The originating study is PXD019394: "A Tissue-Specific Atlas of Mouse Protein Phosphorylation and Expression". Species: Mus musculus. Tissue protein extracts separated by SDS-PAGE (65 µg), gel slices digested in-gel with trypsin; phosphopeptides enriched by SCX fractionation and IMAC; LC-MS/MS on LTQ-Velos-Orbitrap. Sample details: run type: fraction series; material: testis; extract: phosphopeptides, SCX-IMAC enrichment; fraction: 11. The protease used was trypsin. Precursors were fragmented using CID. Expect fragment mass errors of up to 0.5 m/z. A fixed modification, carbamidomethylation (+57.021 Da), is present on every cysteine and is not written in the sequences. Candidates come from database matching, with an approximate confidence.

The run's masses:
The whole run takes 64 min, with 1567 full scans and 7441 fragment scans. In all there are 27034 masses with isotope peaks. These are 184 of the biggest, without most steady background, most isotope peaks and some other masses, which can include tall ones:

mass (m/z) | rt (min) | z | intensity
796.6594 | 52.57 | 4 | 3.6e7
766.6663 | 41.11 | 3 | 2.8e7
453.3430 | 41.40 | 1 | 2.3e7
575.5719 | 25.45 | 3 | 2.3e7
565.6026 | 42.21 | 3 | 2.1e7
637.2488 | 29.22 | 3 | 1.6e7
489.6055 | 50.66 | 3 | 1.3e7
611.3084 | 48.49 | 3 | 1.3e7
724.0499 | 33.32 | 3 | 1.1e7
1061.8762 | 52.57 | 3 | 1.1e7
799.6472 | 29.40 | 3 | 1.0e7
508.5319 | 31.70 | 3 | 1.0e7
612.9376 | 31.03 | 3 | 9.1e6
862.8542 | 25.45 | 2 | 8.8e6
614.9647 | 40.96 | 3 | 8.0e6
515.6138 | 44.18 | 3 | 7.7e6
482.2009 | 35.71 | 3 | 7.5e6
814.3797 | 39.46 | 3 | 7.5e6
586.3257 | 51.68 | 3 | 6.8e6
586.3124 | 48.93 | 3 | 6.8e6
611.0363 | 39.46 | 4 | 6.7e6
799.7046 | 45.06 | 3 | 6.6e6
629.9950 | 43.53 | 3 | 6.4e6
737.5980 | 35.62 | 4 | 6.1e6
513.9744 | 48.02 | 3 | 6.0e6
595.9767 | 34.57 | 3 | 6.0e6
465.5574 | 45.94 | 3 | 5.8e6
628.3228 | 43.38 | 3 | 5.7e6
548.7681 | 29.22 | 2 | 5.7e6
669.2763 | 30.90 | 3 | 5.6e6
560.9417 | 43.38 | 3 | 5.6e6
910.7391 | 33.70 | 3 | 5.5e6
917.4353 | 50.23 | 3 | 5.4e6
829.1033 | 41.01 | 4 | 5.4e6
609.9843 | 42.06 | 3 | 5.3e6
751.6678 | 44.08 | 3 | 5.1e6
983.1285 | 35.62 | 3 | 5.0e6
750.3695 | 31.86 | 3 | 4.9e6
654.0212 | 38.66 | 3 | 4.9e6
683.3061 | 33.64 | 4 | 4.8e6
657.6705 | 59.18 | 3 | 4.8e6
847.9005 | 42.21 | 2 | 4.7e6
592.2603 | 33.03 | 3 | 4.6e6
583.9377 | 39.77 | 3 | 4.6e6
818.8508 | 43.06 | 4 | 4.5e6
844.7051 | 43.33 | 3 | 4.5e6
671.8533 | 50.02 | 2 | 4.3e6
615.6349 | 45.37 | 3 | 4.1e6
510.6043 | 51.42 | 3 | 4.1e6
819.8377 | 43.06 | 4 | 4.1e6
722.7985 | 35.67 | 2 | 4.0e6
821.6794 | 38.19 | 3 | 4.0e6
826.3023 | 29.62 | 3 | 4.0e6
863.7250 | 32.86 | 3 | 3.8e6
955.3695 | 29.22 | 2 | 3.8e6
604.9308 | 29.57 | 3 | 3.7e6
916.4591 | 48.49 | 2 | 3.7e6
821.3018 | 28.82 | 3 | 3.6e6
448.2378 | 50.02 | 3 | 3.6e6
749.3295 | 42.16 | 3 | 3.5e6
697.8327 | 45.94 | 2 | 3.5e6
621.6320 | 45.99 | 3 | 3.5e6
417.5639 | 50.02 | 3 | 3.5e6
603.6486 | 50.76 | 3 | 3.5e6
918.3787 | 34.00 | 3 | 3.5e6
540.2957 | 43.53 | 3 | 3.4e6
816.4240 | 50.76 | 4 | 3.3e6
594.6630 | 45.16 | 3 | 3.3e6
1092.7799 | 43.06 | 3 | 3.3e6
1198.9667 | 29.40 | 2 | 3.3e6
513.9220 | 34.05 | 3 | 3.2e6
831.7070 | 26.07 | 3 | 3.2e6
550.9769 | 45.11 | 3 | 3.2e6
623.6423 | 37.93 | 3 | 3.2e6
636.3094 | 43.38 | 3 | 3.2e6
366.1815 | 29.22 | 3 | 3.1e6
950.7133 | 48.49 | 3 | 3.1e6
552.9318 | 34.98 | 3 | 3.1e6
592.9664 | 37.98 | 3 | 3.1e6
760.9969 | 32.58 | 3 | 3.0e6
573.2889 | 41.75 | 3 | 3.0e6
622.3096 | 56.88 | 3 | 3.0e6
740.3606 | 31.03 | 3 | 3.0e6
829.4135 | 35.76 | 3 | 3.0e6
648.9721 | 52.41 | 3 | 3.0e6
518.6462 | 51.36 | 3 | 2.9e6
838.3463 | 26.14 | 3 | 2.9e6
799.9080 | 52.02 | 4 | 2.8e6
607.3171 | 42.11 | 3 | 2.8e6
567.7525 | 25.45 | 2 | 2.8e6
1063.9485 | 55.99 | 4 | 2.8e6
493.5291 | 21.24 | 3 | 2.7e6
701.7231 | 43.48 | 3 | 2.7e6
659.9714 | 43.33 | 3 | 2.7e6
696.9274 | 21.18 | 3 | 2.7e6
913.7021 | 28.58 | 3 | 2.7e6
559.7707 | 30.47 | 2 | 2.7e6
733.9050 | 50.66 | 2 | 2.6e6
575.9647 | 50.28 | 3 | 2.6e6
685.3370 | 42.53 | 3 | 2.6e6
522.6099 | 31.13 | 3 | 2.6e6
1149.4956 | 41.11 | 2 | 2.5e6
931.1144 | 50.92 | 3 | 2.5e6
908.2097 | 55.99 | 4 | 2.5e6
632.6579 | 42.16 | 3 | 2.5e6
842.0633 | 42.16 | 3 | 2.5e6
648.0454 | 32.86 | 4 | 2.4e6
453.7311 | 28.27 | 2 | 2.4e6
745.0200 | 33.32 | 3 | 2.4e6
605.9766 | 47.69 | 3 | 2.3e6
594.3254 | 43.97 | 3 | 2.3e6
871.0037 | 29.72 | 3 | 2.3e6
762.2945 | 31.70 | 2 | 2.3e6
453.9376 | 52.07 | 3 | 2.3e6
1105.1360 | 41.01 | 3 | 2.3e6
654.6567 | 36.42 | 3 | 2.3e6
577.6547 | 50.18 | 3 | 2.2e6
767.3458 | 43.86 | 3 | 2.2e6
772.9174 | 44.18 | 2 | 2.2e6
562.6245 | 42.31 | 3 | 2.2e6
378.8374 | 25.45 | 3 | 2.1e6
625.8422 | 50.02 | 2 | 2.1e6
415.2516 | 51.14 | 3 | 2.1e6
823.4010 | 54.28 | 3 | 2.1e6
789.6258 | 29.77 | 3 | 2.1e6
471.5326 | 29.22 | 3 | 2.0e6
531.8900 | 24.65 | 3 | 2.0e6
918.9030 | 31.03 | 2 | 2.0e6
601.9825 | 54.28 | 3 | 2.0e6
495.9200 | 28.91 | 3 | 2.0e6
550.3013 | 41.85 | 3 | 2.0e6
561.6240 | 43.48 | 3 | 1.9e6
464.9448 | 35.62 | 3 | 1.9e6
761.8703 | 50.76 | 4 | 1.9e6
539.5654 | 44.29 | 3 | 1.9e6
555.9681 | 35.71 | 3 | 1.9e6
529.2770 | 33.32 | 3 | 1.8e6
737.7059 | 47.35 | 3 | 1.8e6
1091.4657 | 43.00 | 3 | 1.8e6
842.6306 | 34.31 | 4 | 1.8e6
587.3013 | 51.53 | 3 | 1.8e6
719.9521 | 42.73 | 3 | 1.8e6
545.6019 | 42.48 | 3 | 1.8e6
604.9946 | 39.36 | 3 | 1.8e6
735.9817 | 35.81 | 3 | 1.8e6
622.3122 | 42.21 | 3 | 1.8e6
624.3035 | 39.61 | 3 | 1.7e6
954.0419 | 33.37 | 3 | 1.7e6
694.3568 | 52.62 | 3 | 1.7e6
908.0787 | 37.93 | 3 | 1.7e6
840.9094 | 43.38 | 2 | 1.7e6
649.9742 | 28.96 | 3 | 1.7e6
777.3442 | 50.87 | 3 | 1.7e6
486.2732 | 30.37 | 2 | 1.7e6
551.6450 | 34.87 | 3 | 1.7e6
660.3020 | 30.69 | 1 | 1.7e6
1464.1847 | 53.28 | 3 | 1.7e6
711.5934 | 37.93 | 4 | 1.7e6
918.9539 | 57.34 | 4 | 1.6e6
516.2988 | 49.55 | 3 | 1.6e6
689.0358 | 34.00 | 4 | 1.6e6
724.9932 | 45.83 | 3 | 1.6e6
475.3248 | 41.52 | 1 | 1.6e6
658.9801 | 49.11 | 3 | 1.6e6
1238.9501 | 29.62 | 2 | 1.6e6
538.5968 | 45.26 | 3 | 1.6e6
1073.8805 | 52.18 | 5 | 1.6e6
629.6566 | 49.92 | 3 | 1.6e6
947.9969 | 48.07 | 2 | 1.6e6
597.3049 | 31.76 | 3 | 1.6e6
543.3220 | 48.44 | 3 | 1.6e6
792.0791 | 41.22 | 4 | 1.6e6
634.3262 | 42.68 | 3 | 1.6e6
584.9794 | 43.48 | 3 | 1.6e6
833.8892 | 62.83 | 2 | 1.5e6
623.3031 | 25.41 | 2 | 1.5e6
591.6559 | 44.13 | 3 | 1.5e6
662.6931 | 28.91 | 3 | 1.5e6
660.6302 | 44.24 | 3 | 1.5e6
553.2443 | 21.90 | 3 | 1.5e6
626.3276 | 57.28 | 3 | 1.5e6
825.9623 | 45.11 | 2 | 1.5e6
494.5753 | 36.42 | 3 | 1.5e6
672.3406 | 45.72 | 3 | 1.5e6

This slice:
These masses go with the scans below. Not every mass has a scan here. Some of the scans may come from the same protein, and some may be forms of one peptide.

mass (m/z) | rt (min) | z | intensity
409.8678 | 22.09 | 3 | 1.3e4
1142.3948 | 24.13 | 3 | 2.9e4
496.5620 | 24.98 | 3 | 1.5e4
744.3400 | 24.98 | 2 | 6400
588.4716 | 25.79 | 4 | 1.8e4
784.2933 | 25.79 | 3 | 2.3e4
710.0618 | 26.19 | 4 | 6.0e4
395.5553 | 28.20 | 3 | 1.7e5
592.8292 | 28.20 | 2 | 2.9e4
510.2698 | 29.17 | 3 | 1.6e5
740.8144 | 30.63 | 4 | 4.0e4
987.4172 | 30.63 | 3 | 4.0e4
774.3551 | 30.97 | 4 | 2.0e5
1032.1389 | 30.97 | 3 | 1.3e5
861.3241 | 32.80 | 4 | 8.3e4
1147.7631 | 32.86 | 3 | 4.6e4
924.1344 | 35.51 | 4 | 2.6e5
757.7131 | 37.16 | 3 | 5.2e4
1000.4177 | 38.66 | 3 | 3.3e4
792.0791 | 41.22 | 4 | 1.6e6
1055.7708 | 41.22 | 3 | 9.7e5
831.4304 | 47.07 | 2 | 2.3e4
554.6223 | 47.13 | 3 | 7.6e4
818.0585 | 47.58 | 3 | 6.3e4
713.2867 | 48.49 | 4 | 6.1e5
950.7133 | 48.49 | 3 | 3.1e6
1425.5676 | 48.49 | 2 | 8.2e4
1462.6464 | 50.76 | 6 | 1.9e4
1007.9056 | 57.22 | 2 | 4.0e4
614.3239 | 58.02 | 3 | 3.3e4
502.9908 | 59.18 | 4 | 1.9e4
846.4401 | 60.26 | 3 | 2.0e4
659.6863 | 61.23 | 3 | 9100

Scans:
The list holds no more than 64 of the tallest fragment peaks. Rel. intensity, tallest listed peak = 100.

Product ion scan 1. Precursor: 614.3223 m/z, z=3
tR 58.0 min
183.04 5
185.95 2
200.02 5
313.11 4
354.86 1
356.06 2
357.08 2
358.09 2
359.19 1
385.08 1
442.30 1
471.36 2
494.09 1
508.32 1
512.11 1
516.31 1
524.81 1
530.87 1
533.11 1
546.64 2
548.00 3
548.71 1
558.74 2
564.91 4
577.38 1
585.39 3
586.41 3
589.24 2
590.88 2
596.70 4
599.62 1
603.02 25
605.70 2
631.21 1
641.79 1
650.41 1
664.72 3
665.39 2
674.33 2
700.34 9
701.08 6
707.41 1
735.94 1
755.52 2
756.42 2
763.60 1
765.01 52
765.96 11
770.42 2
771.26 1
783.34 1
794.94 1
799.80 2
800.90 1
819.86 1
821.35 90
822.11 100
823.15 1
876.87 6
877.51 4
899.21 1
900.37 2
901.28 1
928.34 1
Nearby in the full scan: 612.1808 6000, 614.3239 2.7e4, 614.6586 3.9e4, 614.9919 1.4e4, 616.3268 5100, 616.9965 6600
Plausible peptides:
* AQIEASIITLLEHCSR (0.99)
From: Intraflagellar transport protein 74 homolog (Ift74, Q8BKE9)
Ions assigned: y14++ = 821.35, y13++ = 765.01, y12++ = 700.34, b2 = 200.02, b2-NH3 = 183.04, b3 = 313.11, y9++ = 564.91, y11++ = 664.72

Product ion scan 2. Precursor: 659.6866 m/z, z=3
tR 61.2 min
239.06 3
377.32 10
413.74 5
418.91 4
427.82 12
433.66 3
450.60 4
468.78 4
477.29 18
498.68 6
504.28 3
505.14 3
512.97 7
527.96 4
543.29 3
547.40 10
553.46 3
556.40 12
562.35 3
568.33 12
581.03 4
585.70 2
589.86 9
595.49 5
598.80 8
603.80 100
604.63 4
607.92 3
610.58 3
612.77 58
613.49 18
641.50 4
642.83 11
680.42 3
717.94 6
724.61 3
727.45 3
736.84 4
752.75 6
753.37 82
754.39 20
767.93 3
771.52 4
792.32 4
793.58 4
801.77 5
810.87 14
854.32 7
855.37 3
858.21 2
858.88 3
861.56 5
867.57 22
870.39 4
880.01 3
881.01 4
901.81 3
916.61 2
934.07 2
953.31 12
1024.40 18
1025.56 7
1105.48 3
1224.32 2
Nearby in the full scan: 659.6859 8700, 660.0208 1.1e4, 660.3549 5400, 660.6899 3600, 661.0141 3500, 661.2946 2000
Plausible peptides:
* THPMCNLVASLPLWLPK (0.99)
From: Ubiquitin conjugation factor E4 B (Ube4b, Q9ES00)
Ions assigned: b11-H2O++ = 603.80, y6 = 753.37, b11++ = 612.77, b15++ = 867.57, y6 isotope = 754.39, b8++ or y8++ = 477.29, b9 = 1024.40, b14++ = 810.87, b8 = 953.31, b7++ = 427.82, b10++ = 556.40, y6++ = 377.32, b10-H2O++ = 547.40, b9 isotope = 1025.56, b7 = 854.32, b13++ = 717.94, y7++ = 433.66, b7 isotope = 855.37, b2 = 239.06, y4 = 543.29, y10++ = 562.35

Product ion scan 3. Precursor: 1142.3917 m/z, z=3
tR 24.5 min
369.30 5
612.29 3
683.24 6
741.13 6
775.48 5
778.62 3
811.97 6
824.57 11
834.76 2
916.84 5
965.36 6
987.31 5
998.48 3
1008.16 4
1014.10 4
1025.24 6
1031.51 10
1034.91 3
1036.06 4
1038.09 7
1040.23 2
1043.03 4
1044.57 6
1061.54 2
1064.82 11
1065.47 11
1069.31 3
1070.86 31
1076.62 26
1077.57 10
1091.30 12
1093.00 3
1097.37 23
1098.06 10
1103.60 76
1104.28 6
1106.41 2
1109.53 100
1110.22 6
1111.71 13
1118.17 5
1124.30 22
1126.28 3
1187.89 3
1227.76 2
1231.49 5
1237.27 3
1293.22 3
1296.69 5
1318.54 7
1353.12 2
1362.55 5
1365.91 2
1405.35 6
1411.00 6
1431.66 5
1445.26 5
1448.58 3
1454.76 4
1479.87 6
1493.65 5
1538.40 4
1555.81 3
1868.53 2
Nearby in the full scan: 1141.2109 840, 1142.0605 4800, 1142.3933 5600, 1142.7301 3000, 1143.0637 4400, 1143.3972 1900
Plausible peptides: not identified

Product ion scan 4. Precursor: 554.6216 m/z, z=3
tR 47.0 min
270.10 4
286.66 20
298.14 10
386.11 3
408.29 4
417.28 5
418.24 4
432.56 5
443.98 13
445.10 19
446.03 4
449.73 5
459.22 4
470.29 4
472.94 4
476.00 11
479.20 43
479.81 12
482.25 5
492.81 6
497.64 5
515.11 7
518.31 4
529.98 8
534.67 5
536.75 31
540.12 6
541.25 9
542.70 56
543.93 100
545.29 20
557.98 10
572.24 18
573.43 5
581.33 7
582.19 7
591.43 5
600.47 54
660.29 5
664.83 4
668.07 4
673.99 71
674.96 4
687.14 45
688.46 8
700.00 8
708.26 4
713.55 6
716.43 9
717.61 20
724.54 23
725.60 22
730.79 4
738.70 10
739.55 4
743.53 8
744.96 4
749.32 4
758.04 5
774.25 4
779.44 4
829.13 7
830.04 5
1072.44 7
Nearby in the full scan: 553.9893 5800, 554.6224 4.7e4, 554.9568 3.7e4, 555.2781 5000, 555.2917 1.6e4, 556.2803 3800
Plausible peptides:
* EWFLEAAKDPSAVAK (0.98)
From: Glucose-6-phosphate isomerase (Gpi, P06745)
Ions assigned: y11++ = 543.93, y13++ = 673.99, y12++ = 600.47, y7 = 687.14, y10++ = 479.20, b9-H2O++ = 536.75, y6++ = 286.66, b3-H2O = 445.10, y6 = 572.24, y9++ = 443.98, b2-H2O = 298.14, y6 isotope = 573.43, y8++ = 408.29, b3-H2O isotope = 446.03

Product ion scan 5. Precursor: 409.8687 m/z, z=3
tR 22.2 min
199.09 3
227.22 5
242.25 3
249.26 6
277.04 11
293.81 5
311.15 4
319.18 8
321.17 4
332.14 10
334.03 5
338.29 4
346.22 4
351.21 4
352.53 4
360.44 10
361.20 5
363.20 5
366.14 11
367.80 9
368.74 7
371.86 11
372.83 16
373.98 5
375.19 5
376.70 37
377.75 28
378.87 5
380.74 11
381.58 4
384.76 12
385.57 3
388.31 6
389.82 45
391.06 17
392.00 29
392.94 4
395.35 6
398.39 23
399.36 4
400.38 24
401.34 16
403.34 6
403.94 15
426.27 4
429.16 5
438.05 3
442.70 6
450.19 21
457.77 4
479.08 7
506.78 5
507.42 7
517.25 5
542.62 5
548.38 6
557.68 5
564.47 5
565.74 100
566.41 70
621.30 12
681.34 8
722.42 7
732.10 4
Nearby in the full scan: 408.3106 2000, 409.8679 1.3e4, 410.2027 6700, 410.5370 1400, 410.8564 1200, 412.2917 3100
Plausible peptides:
* GTGRGGGGGGGGGAPR (0.85)
From: Serine/arginine-rich splicing factor 1 (Srsf1, Q6PDM2)
Ions assigned: y11++ or y4 = 400.38, parent-H2O+++ = 403.94, y10++ = 371.86

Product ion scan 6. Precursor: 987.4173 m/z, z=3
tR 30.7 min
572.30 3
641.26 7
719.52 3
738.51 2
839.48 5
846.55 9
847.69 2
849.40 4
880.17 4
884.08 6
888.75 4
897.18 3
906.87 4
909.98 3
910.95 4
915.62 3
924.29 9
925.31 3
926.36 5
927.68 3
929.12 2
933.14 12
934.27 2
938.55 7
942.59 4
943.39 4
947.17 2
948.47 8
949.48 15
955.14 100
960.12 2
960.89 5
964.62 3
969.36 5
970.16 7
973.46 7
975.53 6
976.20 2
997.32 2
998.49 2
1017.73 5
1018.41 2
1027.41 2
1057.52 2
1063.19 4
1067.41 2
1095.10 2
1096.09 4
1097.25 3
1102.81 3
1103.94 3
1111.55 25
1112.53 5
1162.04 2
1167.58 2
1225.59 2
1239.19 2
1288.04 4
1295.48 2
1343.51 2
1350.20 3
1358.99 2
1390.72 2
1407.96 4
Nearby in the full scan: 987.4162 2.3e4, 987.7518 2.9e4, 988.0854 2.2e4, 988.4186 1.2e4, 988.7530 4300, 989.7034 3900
Plausible peptides:
* AGEKGES(ph)PACSDHESGNAVASTSTAGFQK (0.95)
From: MCG1035416 (mCG_1035416, A0ABJ3HKR0)
Ions assigned: parent-H3PO4+++ = 955.14, y22++ or b22++ = 1111.55, b19-H3PO4++ or b18++ = 933.14, y17++ = 846.55, b18-NH3++ or b18-H2O++ = 924.29, b20++ = 1017.73, y9 = 926.36, y25++ = 1288.04, b17++ = 897.18, y19++ = 947.17, y20++ = 1027.41, y10 = 997.32

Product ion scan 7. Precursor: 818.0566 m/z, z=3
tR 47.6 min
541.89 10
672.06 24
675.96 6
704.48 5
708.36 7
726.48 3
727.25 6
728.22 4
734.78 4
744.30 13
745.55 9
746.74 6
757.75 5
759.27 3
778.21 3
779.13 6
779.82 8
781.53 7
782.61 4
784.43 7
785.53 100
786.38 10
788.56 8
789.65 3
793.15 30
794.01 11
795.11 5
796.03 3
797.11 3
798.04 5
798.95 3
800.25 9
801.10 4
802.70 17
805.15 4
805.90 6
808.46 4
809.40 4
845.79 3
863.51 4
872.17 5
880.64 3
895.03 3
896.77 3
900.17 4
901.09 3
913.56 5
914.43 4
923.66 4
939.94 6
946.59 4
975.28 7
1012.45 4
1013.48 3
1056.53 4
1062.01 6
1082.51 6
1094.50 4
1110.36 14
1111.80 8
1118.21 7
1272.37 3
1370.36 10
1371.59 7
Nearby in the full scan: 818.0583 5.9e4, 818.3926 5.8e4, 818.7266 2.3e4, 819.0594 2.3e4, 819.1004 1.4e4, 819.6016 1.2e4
Plausible peptides:
* TLDRS(ph)GDLGDMEPLKGAPLMQK (0.70)
* T(ph)LDRSGDLGDMEPLKGAPLMQK (0.20)
Same sequence; the site is what is uncertain.
From: Catenin delta-1 (Ctnnd1, P30999)
Ions assigned (first sequence): parent-H3PO4+++ = 785.53, y12++ = 672.06, b10 = 1110.36, y7 = 744.30, y10++ = 541.89, b12 = 1370.36, y19++ = 1062.01, y10 = 1082.51, y14++ = 757.75, b10-H3PO4 = 1012.45, b10-H3PO4 isotope = 1013.48, b12-H3PO4 = 1272.37

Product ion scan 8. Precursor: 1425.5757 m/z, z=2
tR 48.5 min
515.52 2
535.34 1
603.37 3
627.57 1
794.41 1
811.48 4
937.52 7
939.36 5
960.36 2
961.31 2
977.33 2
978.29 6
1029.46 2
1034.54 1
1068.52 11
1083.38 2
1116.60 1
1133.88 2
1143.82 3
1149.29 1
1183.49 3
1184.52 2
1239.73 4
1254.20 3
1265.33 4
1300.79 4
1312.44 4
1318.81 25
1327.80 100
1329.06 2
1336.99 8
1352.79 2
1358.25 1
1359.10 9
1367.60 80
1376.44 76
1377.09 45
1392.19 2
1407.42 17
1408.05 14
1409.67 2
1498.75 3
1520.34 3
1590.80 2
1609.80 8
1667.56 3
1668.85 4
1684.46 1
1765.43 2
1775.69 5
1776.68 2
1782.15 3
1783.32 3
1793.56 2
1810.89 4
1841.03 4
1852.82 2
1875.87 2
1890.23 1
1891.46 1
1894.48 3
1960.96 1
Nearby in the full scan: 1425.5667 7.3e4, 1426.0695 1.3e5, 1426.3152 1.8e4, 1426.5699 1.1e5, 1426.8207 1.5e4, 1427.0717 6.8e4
Plausible peptides:
* RPDYAPMES(ph)S(ph)DEEDEEFQFIKK (0.90)
From: Microfibrillar-associated protein 1A (Mfap1a, C0HKD8)
Ions assigned: parent-H3PO4++ = 1376.44, y8 = 1068.52, y7 = 939.36, y10 = 1312.44, b12-H2O = 1520.34, b15-NH3 = 1894.48, b5 = 603.37, y9 = 1183.49, b13 = 1667.56, b8 = 960.36, b9-H3PO4 = 1029.46, y9 isotope = 1184.52, b14-H3PO4 = 1684.46

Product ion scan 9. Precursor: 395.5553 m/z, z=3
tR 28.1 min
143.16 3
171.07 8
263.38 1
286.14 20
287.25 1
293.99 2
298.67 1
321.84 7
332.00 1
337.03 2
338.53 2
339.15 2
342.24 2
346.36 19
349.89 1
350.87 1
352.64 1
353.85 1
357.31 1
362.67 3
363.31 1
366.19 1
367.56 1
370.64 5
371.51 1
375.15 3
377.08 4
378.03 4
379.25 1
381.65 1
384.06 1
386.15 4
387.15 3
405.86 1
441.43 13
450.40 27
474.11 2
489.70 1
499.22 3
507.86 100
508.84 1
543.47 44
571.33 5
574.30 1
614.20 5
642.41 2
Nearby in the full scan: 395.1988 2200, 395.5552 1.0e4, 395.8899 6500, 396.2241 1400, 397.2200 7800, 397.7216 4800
Plausible peptides:
* VADEKAPVIDK (0.99)
From: Synaptonemal complex protein 3 (Sycp3, P70281)
Ions assigned: y9++ = 507.86, y10++ = 543.47, y8++ = 450.40, b3 = 286.14, y8-H2O++ = 441.43, b2 = 171.07, y6++ = 321.84, y5 = 571.33, b6 = 614.20, a2 = 143.16, y3 = 375.15, y4 = 474.11

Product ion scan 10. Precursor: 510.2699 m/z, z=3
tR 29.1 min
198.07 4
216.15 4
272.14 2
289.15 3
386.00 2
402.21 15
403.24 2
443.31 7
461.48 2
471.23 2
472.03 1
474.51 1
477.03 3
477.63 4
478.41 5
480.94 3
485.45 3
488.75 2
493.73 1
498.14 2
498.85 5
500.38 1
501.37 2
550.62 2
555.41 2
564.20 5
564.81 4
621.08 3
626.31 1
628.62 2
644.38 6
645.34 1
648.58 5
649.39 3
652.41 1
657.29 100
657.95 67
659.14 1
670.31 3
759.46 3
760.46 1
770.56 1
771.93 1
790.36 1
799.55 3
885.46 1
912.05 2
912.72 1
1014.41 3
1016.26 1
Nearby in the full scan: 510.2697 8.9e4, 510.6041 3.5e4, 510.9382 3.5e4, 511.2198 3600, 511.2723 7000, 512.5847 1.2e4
Plausible peptides:
* SKPKAEEDEILNR (0.99)
From: Calnexin (Canx, P35564)
Ions assigned: y11++ = 657.29, y3 = 402.21, b8++ = 443.31, y5 = 644.38, b10++ = 564.20, b9-H2O++ = 498.85, b2 = 216.15, b2-H2O = 198.07, b9 = 1014.41, y6 = 759.46, b11++ = 621.08, y2 = 289.15, b7++ = 386.00, b10-H2O++ = 555.41, y3 isotope = 403.24, y5 isotope = 645.34, b8 = 885.46, y6 isotope = 760.46

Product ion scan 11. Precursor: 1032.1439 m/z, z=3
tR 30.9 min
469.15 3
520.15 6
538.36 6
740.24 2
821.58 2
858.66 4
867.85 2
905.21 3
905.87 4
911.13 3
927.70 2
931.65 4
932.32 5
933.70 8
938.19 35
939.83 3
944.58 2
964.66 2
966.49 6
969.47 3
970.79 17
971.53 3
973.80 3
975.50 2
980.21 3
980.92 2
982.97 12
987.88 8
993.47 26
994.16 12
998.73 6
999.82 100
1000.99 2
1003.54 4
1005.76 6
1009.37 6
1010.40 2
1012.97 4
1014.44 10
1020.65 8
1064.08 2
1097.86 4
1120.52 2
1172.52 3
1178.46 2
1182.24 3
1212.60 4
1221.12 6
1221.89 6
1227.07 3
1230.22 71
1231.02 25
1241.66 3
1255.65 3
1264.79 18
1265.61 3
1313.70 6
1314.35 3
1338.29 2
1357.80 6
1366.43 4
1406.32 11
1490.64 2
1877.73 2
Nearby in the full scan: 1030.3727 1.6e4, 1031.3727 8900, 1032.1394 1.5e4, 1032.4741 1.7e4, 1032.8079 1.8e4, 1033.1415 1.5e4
Plausible peptides:
* SPVGKS(ph)PPATGSAYGSSQKEESAASGGAAYSK (0.70)
* SPVGKSPPATGS(ph)AYGSSQKEESAASGGAAYSK (0.05)
* S(ph)PVGKSPPATGSAYGSSQKEESAASGGAAYSK (0.05)
Same sequence; the site is what is uncertain.
From: Thyroid hormone receptor-associated protein 3 (Thrap3, Q569Z6)
Ions assigned (first sequence): parent-H3PO4+++ = 999.82, y26++ = 1230.22, y29+++ or y30-H3PO4+++ = 938.19, y27-H3PO4++ = 1264.79, y30+++ or y31-H3PO4+++ = 970.79, y29++ = 1406.32, b21-H3PO4++ = 1014.44, y27++ = 1313.70, b6-H3PO4 = 538.36, y11 = 969.47, b5 = 469.15, y8 = 740.24, b18-H3PO4++ = 821.58, y19 = 1877.73

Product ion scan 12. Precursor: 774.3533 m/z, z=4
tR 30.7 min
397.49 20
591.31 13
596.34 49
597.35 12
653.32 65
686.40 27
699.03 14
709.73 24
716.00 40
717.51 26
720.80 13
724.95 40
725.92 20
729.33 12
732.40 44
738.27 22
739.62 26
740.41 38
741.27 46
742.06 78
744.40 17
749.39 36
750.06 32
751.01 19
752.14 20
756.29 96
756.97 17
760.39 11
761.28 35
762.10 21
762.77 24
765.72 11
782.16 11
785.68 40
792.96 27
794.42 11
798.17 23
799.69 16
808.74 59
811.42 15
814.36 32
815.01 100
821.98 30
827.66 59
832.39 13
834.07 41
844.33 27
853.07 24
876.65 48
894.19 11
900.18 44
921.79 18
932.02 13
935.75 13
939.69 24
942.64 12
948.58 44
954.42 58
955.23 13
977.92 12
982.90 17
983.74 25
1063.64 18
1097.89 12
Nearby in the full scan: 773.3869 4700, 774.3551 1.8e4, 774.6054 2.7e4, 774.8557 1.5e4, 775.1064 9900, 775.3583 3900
Plausible peptides:
* S(ph)PVGKSPPATGSAYGSSQKEESAASGGAAYSK (0.40)
* SPVGKS(ph)PPATGSAYGSSQKEESAASGGAAYSK (0.35)
* SPVGKSPPATGS(ph)AYGSSQKEESAASGGAAYSK (0.05)
Same sequence; the site is what is uncertain.
From: Thyroid hormone receptor-associated protein 3 (Thrap3, Q569Z6)
Ions assigned (first sequence): b25+++ = 815.01, y7 = 653.32, y6 = 596.34, b28+++ = 876.65, b8-H3PO4 or y23+++ = 732.40, b29+++ = 900.18, b26+++ = 834.07, y16++ or b24+++ = 785.68, y8 = 740.41, parent-H3PO4++++ = 750.06, b16++ = 762.77, y19++ = 939.69, b21++ = 1063.64, y9 = 811.42, y23++ or b22-H2O++ = 1097.89, y6 isotope = 597.35, y9-NH3 = 794.42

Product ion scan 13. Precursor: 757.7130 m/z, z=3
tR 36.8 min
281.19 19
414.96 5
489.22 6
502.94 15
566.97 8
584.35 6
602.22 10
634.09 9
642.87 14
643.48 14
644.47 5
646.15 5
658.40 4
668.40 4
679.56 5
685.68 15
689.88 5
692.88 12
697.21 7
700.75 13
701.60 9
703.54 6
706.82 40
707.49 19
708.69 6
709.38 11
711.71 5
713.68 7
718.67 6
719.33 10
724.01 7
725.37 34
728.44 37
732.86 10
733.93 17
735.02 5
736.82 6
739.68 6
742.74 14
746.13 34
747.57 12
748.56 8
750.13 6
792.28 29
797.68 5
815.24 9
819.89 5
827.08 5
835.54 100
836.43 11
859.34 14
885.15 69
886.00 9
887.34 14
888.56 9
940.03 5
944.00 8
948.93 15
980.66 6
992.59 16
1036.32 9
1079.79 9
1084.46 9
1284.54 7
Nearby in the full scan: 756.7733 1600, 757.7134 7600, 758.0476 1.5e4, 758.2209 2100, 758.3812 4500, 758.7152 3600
Plausible peptides:
* LSSSQVSAVKPQTAGGDSNYFK (0.99)
From: Synaptonemal complex protein 1 (Sycp1, Q62209)
Ions assigned: y16++ = 835.54, y17++ = 885.15, y13++ = 706.82, y15++ = 792.28, y19++ = 992.59, y18++ = 948.93, y12++ = 642.87, b9 = 859.34, y8 = 887.34, b14++ = 692.88, b6 = 602.22, y21++ = 1079.79, y20++ = 1036.32, b11 = 1084.46, y12 = 1284.54, b16++ = 750.13, y18-H2O++ = 940.03, y5 = 658.40

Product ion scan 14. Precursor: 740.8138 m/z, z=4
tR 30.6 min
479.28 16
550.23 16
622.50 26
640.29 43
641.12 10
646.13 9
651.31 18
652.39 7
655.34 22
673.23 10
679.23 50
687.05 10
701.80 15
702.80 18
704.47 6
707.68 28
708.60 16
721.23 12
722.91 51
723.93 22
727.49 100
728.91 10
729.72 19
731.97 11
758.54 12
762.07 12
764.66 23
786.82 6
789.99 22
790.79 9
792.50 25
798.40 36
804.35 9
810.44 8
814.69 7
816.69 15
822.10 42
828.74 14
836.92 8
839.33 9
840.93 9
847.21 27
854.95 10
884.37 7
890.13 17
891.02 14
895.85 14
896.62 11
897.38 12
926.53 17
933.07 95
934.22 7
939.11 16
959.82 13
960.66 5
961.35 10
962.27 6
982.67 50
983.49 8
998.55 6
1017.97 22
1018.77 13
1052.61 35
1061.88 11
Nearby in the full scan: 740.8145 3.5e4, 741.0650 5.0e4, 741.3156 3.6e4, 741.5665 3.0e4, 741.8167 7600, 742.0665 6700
The same neutral mass as scan 6, in a different charge state and at about the same time. Recurring here: that scan's b17++, b20++ and y9.
Plausible peptides:
* AGEKGES(ph)PACSDHESGNAVASTSTAGFQK (0.70)
* AGEKGESPACS(ph)DHESGNAVASTSTAGFQK (0.10)
* AGEKGESPACSDHES(ph)GNAVASTSTAGFQK (0.10)
Same sequence; the site is what is uncertain.
From: MCG1035416 (mCG_1035416, A0ABJ3HKR0)
Ions assigned (first sequence): b18++ = 933.07, b19++ = 982.67, b20+++ = 679.23, b21-H2O++ = 1052.61, b20++ = 1017.97, y6 = 651.31, y9 = 926.53, y5 = 550.23, y4 = 479.28, b17++ = 897.38, b7-H2O or y7-NH3 = 721.23, y8 = 839.33, y6 isotope = 652.39

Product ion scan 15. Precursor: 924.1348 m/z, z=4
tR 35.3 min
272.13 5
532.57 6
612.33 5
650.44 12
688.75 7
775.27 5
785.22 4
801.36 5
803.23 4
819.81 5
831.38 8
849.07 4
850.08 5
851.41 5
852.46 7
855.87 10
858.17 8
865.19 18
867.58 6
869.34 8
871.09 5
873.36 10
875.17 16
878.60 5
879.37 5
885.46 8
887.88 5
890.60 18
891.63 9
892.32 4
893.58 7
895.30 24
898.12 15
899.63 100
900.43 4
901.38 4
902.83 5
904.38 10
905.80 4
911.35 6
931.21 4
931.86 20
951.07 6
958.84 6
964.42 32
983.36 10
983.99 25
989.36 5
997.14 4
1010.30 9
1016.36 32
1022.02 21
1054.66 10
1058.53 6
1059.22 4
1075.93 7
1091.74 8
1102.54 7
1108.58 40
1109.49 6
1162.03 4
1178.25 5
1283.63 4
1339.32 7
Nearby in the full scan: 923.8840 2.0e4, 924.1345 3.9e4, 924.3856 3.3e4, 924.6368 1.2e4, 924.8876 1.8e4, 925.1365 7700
Plausible peptides:
* SDAEEDGVTGS(ph)QDEEDSKPKAEEDEILNRS(ph)PR as its M+1 isotope (0.30)
* S(ph)DAEEDGVTGSQDEEDSKPKAEEDEILNRS(ph)PR as its M+1 isotope (0.30)
* SDAEEDGVTGS(ph)QDEEDSKPKAEEDEILN(deam)RS(ph)PR (0.10)
* SDAEEDGVTGSQDEEDS(ph)KPKAEEDEILNRS(ph)PR as its M+1 isotope (0.10)
From: Calnexin (Canx, P35564), if the peptide is right
Ions assigned (first sequence): parent-H3PO4++++ = 899.63, b30-H3PO4+++ = 1108.58, y24+++ = 964.42, y26+++ = 1016.36, y27-H3PO4+++ = 1022.02, y16+++ = 650.44, y27+++ = 1054.66, b9 = 904.38, y21+++ = 855.87, y26-H2O+++ = 1010.30, y2 = 272.13, b8 = 803.23, b8-H2O = 785.22

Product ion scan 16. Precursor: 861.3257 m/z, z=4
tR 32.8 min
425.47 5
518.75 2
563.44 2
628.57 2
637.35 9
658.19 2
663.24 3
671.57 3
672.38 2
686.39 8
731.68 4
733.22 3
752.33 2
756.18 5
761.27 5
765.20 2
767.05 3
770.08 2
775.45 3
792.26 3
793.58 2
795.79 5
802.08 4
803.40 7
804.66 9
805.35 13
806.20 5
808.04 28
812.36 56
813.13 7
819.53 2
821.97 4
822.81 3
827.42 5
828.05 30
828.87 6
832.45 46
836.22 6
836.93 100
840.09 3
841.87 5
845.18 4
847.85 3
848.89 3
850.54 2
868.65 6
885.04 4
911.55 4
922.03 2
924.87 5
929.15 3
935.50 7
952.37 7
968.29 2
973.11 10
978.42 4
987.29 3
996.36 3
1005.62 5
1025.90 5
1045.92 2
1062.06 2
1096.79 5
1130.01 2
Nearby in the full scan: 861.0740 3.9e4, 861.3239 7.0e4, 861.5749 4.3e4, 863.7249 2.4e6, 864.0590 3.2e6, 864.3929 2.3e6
Plausible peptides:
* GPDGTLENGEDHGPEDDPAS(ph)PAS(ph)TEDEHYSR as its M+1 isotope (0.55)
* GPDGTLENGEDHGPEDDPAS(ph)PAST(ph)EDEHYSR as its M+1 isotope (0.05)
* GPDGTLENGEDHGPEDDPAS(ph)PASTEDEHYS(ph)R as its M+1 isotope (0.05)
Same sequence; the site is what is uncertain.
From: Bromodomain and PHD finger-containing protein 3 (Brpf3, B2KF05), if the peptide is right
Ions assigned (first sequence): parent-H3PO4++++ = 836.93, y11-H3PO4++ = 637.35, y11++ = 686.39, y7 = 935.50

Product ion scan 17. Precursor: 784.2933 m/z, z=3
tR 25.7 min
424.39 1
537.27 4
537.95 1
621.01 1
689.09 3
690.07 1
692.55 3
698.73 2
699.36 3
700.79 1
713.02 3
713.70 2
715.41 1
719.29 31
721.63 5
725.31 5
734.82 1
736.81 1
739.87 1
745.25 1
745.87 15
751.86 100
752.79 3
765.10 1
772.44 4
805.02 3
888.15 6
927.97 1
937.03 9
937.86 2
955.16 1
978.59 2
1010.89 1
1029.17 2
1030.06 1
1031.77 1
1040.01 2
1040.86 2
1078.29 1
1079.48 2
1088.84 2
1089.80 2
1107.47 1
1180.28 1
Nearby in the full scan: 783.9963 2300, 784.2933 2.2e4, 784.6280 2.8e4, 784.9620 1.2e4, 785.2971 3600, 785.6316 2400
Plausible peptides:
* HCT(ph)PS(ph)PDRS(ph)PELSSNRDR (0.90)
From: RNA-binding protein 15 (Rbm15, Q0VBL3)
Ions assigned: parent-H3PO4+++ = 751.86, y15++ = 937.03, b5-H2O = 725.31, y13++ = 805.02

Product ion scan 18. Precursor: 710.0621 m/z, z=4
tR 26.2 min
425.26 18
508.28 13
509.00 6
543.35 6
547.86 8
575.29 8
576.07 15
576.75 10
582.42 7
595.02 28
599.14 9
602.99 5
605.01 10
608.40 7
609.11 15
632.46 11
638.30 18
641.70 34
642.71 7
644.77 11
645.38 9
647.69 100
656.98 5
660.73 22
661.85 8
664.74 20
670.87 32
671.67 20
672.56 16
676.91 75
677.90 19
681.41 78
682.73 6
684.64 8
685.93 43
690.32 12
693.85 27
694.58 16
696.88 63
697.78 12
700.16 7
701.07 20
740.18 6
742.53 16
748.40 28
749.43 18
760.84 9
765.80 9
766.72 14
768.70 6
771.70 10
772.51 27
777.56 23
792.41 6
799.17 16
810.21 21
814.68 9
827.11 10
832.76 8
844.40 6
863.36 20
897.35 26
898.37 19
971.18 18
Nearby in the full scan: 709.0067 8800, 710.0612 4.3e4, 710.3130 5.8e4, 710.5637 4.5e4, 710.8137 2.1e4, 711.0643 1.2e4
Plausible peptides: no confident match

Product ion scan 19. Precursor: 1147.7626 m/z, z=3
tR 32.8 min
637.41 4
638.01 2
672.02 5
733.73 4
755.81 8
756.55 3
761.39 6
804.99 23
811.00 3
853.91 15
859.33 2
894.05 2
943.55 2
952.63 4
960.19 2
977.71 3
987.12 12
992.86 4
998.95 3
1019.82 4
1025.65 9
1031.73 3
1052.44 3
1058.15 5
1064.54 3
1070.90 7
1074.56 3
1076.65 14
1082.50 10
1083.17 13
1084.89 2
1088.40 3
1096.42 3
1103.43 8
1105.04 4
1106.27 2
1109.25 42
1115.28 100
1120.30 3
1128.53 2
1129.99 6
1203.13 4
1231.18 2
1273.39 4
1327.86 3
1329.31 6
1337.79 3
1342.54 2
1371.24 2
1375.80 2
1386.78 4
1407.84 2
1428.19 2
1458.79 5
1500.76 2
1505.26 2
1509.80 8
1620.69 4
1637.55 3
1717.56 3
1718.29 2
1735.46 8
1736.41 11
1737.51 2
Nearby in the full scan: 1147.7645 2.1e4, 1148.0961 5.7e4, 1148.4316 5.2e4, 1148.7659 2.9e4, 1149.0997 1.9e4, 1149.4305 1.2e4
Plausible peptides:
* GPDGTLENGEDHGPEDDPAS(ph)PASTEDEHYS(ph)R (0.45)
* GPDGTLENGEDHGPEDDPAS(ph)PAS(ph)TEDEHYSR (0.25)
* GPDGTLENGEDHGPEDDPAS(ph)PAST(ph)EDEHYSR (0.15)
Same sequence; the site is what is uncertain.
From: Bromodomain and PHD finger-containing protein 3 (Brpf3, B2KF05)
Ions assigned (first sequence): parent-H3PO4+++ = 1115.28, y14-H3PO4++ = 804.99, y14++ = 853.91, b20-H3PO4++ = 987.12, y28-H3PO4+++ = 1025.65, b17 = 1735.46, b22-H3PO4++ = 1070.90, y20-H3PO4++ = 1129.99, y26-H3PO4++ = 1458.79, b16 = 1620.69, y11-H3PO4++ = 637.41, y24++ = 1386.78, b16++ = 811.00

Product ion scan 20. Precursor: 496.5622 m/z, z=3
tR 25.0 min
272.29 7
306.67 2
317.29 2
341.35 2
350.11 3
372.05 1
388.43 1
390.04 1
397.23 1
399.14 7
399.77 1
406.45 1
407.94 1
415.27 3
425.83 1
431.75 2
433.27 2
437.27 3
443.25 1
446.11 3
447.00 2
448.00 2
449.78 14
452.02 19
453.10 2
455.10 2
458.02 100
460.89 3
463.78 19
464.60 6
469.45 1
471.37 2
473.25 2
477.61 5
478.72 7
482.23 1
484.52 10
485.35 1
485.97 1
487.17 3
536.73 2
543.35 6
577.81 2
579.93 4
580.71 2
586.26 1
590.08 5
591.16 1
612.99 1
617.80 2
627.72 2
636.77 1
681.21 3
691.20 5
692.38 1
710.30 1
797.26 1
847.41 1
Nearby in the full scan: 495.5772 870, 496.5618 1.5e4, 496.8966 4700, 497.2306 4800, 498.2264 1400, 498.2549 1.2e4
Plausible peptides:
* SKSSSLTSS(ph)PEAAR (0.95)
From: PACRG-like protein (Pacrgl, Q9D3X5)
Ions assigned: parent-H3PO4+++ = 463.78, y8++ = 449.78, y5++ = 272.29, y7++ = 399.14, y5 = 543.35, b7 = 691.20, y7-H3PO4++ = 350.11, y4 = 446.11, y3 = 317.29, y6-H3PO4++ = 306.67, b7 isotope = 692.38

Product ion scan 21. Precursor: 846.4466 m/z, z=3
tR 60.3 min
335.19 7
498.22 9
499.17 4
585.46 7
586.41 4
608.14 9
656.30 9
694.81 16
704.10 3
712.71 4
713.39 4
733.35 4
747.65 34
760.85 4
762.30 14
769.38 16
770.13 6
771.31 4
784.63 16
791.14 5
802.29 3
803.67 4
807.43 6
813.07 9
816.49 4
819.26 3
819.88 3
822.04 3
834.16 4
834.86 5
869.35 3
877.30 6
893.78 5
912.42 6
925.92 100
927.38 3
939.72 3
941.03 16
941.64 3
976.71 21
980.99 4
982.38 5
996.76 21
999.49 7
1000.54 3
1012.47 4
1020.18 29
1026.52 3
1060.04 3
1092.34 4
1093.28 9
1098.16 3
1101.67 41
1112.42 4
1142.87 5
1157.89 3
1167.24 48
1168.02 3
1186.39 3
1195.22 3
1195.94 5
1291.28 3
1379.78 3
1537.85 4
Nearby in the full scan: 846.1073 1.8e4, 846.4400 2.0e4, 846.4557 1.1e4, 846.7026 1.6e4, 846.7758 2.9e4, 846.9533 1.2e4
Plausible peptides:
* NNLTALIQKEEGIISQQASYMGK as its M+1 isotope (0.90)
From: Nesprin-2 (Syne2, Q6ZWQ0)
Ions assigned: b21++ = 1167.24, b20++ = 1101.67, b19++ = 1020.18, b18++ = 976.71, b9 = 996.76, b14++ = 769.38, b17++ = 941.03, y14-NH3++ or y14-H2O++ = 762.30, y4 = 498.22, y6 = 656.30, b15++ = 813.07, y3 = 335.19, y9 = 999.49, y8 = 912.42, y15++ = 834.86, y10 = 1112.42, b14 = 1537.85, y4 isotope = 499.17, y20++ = 1098.16, y9 isotope = 1000.54

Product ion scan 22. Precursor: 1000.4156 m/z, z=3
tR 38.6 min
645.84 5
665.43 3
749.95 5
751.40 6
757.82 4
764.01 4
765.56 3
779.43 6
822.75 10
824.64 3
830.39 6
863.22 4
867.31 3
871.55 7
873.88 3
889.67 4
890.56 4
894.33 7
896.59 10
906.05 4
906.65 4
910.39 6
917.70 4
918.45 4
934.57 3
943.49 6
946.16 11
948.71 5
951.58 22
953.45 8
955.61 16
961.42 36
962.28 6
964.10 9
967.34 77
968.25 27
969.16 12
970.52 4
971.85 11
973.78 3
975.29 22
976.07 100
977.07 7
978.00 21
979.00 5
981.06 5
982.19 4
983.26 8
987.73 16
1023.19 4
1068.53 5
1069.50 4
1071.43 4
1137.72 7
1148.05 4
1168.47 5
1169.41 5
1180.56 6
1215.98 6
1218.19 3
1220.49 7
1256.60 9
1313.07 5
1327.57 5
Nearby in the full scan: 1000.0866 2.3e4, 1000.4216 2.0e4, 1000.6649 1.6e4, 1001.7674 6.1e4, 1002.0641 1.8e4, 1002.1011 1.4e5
Plausible peptides:
* S(ph)GSGEMTSEGSHTKDVASTDSDSVLNYR as its M+2 isotope (0.35)
* SGS(ph)GEMTSEGSHTKDVASTDSDSVLNYR as its M+2 isotope (0.10)
* SGSGEMTSEGS(ph)HTKDVASTDSDSVLNYR as its M+2 isotope (0.10)
* SGSGEMTS(ph)EGSHTKDVASTDSDSVLNYR as its M+2 isotope (0.10)
Same sequence; the site is what is uncertain.
From: Bridge-like lipid transfer protein family member 3B (Bltp3b, A2RSJ4), if the peptide is right
Ions assigned (first sequence): parent-H3PO4+++ = 967.34, a10 = 975.29, b17-H3PO4++ = 822.75, y11 = 1256.60, y8 = 953.45, y6 = 751.40, y10 = 1169.41, y9 = 1068.53, y12 = 1327.57, y9 isotope = 1069.50

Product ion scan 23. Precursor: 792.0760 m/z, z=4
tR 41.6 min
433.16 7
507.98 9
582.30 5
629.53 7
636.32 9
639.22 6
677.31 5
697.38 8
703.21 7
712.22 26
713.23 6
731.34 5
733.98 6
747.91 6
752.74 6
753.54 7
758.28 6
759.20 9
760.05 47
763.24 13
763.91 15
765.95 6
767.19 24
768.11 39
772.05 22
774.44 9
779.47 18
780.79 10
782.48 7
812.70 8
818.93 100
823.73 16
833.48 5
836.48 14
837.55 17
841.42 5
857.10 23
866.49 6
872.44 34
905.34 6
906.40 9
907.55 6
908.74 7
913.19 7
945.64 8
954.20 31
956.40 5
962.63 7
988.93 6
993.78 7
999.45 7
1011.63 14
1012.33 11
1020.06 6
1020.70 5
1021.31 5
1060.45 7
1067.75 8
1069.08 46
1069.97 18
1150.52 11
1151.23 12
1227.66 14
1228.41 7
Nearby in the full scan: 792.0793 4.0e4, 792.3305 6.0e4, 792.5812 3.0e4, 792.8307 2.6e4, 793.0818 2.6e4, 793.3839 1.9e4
Plausible peptides:
* GLKEGINPGYDDYADSDEDQHDAY(ph)LER (0.90)
* GLKEGINPGYDDYADS(ph)DEDQHDAYLER (0.10)
Same sequence; the site is what is uncertain.
From: FACT complex subunit SSRP1 (Ssrp1, Q08943)
Ions assigned (first sequence): y20+++ = 818.93, y17++ = 1069.08, y14++ = 872.44, y15++ = 954.20, b13++ or b7 = 712.22, y12++ = 779.47, y20++ = 1227.66, y16++ or b10-H2O = 1011.63, y18++ = 1150.52, y15+++ = 636.32, b9 = 866.49, y5 = 731.34

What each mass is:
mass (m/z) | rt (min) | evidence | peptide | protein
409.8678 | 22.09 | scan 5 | GTGRGGGGGGGGGAPR | Srsf1
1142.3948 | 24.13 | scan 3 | not assigned | -
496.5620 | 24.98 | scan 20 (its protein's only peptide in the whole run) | SKSSSLTSS(ph)PEAAR | Pacrgl (rests on one peptide)
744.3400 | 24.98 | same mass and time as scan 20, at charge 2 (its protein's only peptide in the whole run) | SKSSSLTSS(ph)PEAAR | Pacrgl (rests on one peptide)
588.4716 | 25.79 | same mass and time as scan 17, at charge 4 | HCT(ph)PS(ph)PDRS(ph)PELSSNRDR | Rbm15
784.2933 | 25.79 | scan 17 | HCT(ph)PS(ph)PDRS(ph)PELSSNRDR | Rbm15
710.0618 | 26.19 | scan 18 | not assigned | -
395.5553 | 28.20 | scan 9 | VADEKAPVIDK | Sycp3
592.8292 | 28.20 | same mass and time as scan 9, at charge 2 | VADEKAPVIDK | Sycp3
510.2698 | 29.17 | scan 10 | SKPKAEEDEILNR | Canx
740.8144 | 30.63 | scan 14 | AGEKGES(ph)PACSDHESGNAVASTSTAGFQK (site uncertain) | MCG1035416 (A0ABJ3HKR0)
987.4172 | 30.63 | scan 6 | AGEKGES(ph)PACSDHESGNAVASTSTAGFQK | MCG1035416 (A0ABJ3HKR0)
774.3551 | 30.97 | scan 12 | S(ph)PVGKSPPATGSAYGSSQKEESAASGGAAYSK (site uncertain) | Thrap3
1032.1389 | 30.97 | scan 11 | SPVGKS(ph)PPATGSAYGSSQKEESAASGGAAYSK (site uncertain) | Thrap3
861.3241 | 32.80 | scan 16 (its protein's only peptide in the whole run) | GPDGTLENGEDHGPEDDPAS(ph)PAS(ph)TEDEHYSR as its M+1 isotope (uncertain) | Brpf3, if the peptide is right (rests on one peptide)
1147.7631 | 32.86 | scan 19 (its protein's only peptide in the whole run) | GPDGTLENGEDHGPEDDPAS(ph)PASTEDEHYS(ph)R (site uncertain) | Brpf3 (rests on one peptide)
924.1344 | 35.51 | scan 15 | SDAEEDGVTGS(ph)QDEEDSKPKAEEDEILNRS(ph)PR as its M+1 isotope (only a guess) | Canx, if the peptide is right
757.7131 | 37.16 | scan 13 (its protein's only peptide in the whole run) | LSSSQVSAVKPQTAGGDSNYFK | Sycp1 (rests on one peptide)
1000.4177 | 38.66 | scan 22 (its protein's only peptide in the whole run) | S(ph)GSGEMTSEGSHTKDVASTDSDSVLNYR as its M+2 isotope (only a guess) | Bltp3b, if the peptide is right (rests on one peptide)
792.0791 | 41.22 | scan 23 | GLKEGINPGYDDYADSDEDQHDAY(ph)LER (site uncertain) | Ssrp1
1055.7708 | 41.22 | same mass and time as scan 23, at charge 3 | GLKEGINPGYDDYADSDEDQHDAY(ph)LER (site uncertain) | Ssrp1
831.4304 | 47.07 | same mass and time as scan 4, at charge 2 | EWFLEAAKDPSAVAK | Gpi
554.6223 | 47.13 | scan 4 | EWFLEAAKDPSAVAK | Gpi
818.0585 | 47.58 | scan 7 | TLDRS(ph)GDLGDMEPLKGAPLMQK (site uncertain) | Ctnnd1
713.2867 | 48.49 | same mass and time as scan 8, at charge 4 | RPDYAPMES(ph)S(ph)DEEDEEFQFIKK | Mfap1a
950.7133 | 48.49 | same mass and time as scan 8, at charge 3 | RPDYAPMES(ph)S(ph)DEEDEEFQFIKK | Mfap1a
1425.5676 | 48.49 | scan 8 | RPDYAPMES(ph)S(ph)DEEDEEFQFIKK | Mfap1a
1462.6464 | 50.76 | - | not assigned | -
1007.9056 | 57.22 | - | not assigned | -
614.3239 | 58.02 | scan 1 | AQIEASIITLLEHCSR | Ift74
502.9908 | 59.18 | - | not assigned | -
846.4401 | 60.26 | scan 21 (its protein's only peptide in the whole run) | NNLTALIQKEEGIISQQASYMGK as its M+1 isotope | Syne2 (rests on one peptide)
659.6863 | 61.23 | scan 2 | THPMCNLVASLPLWLPK | Ube4b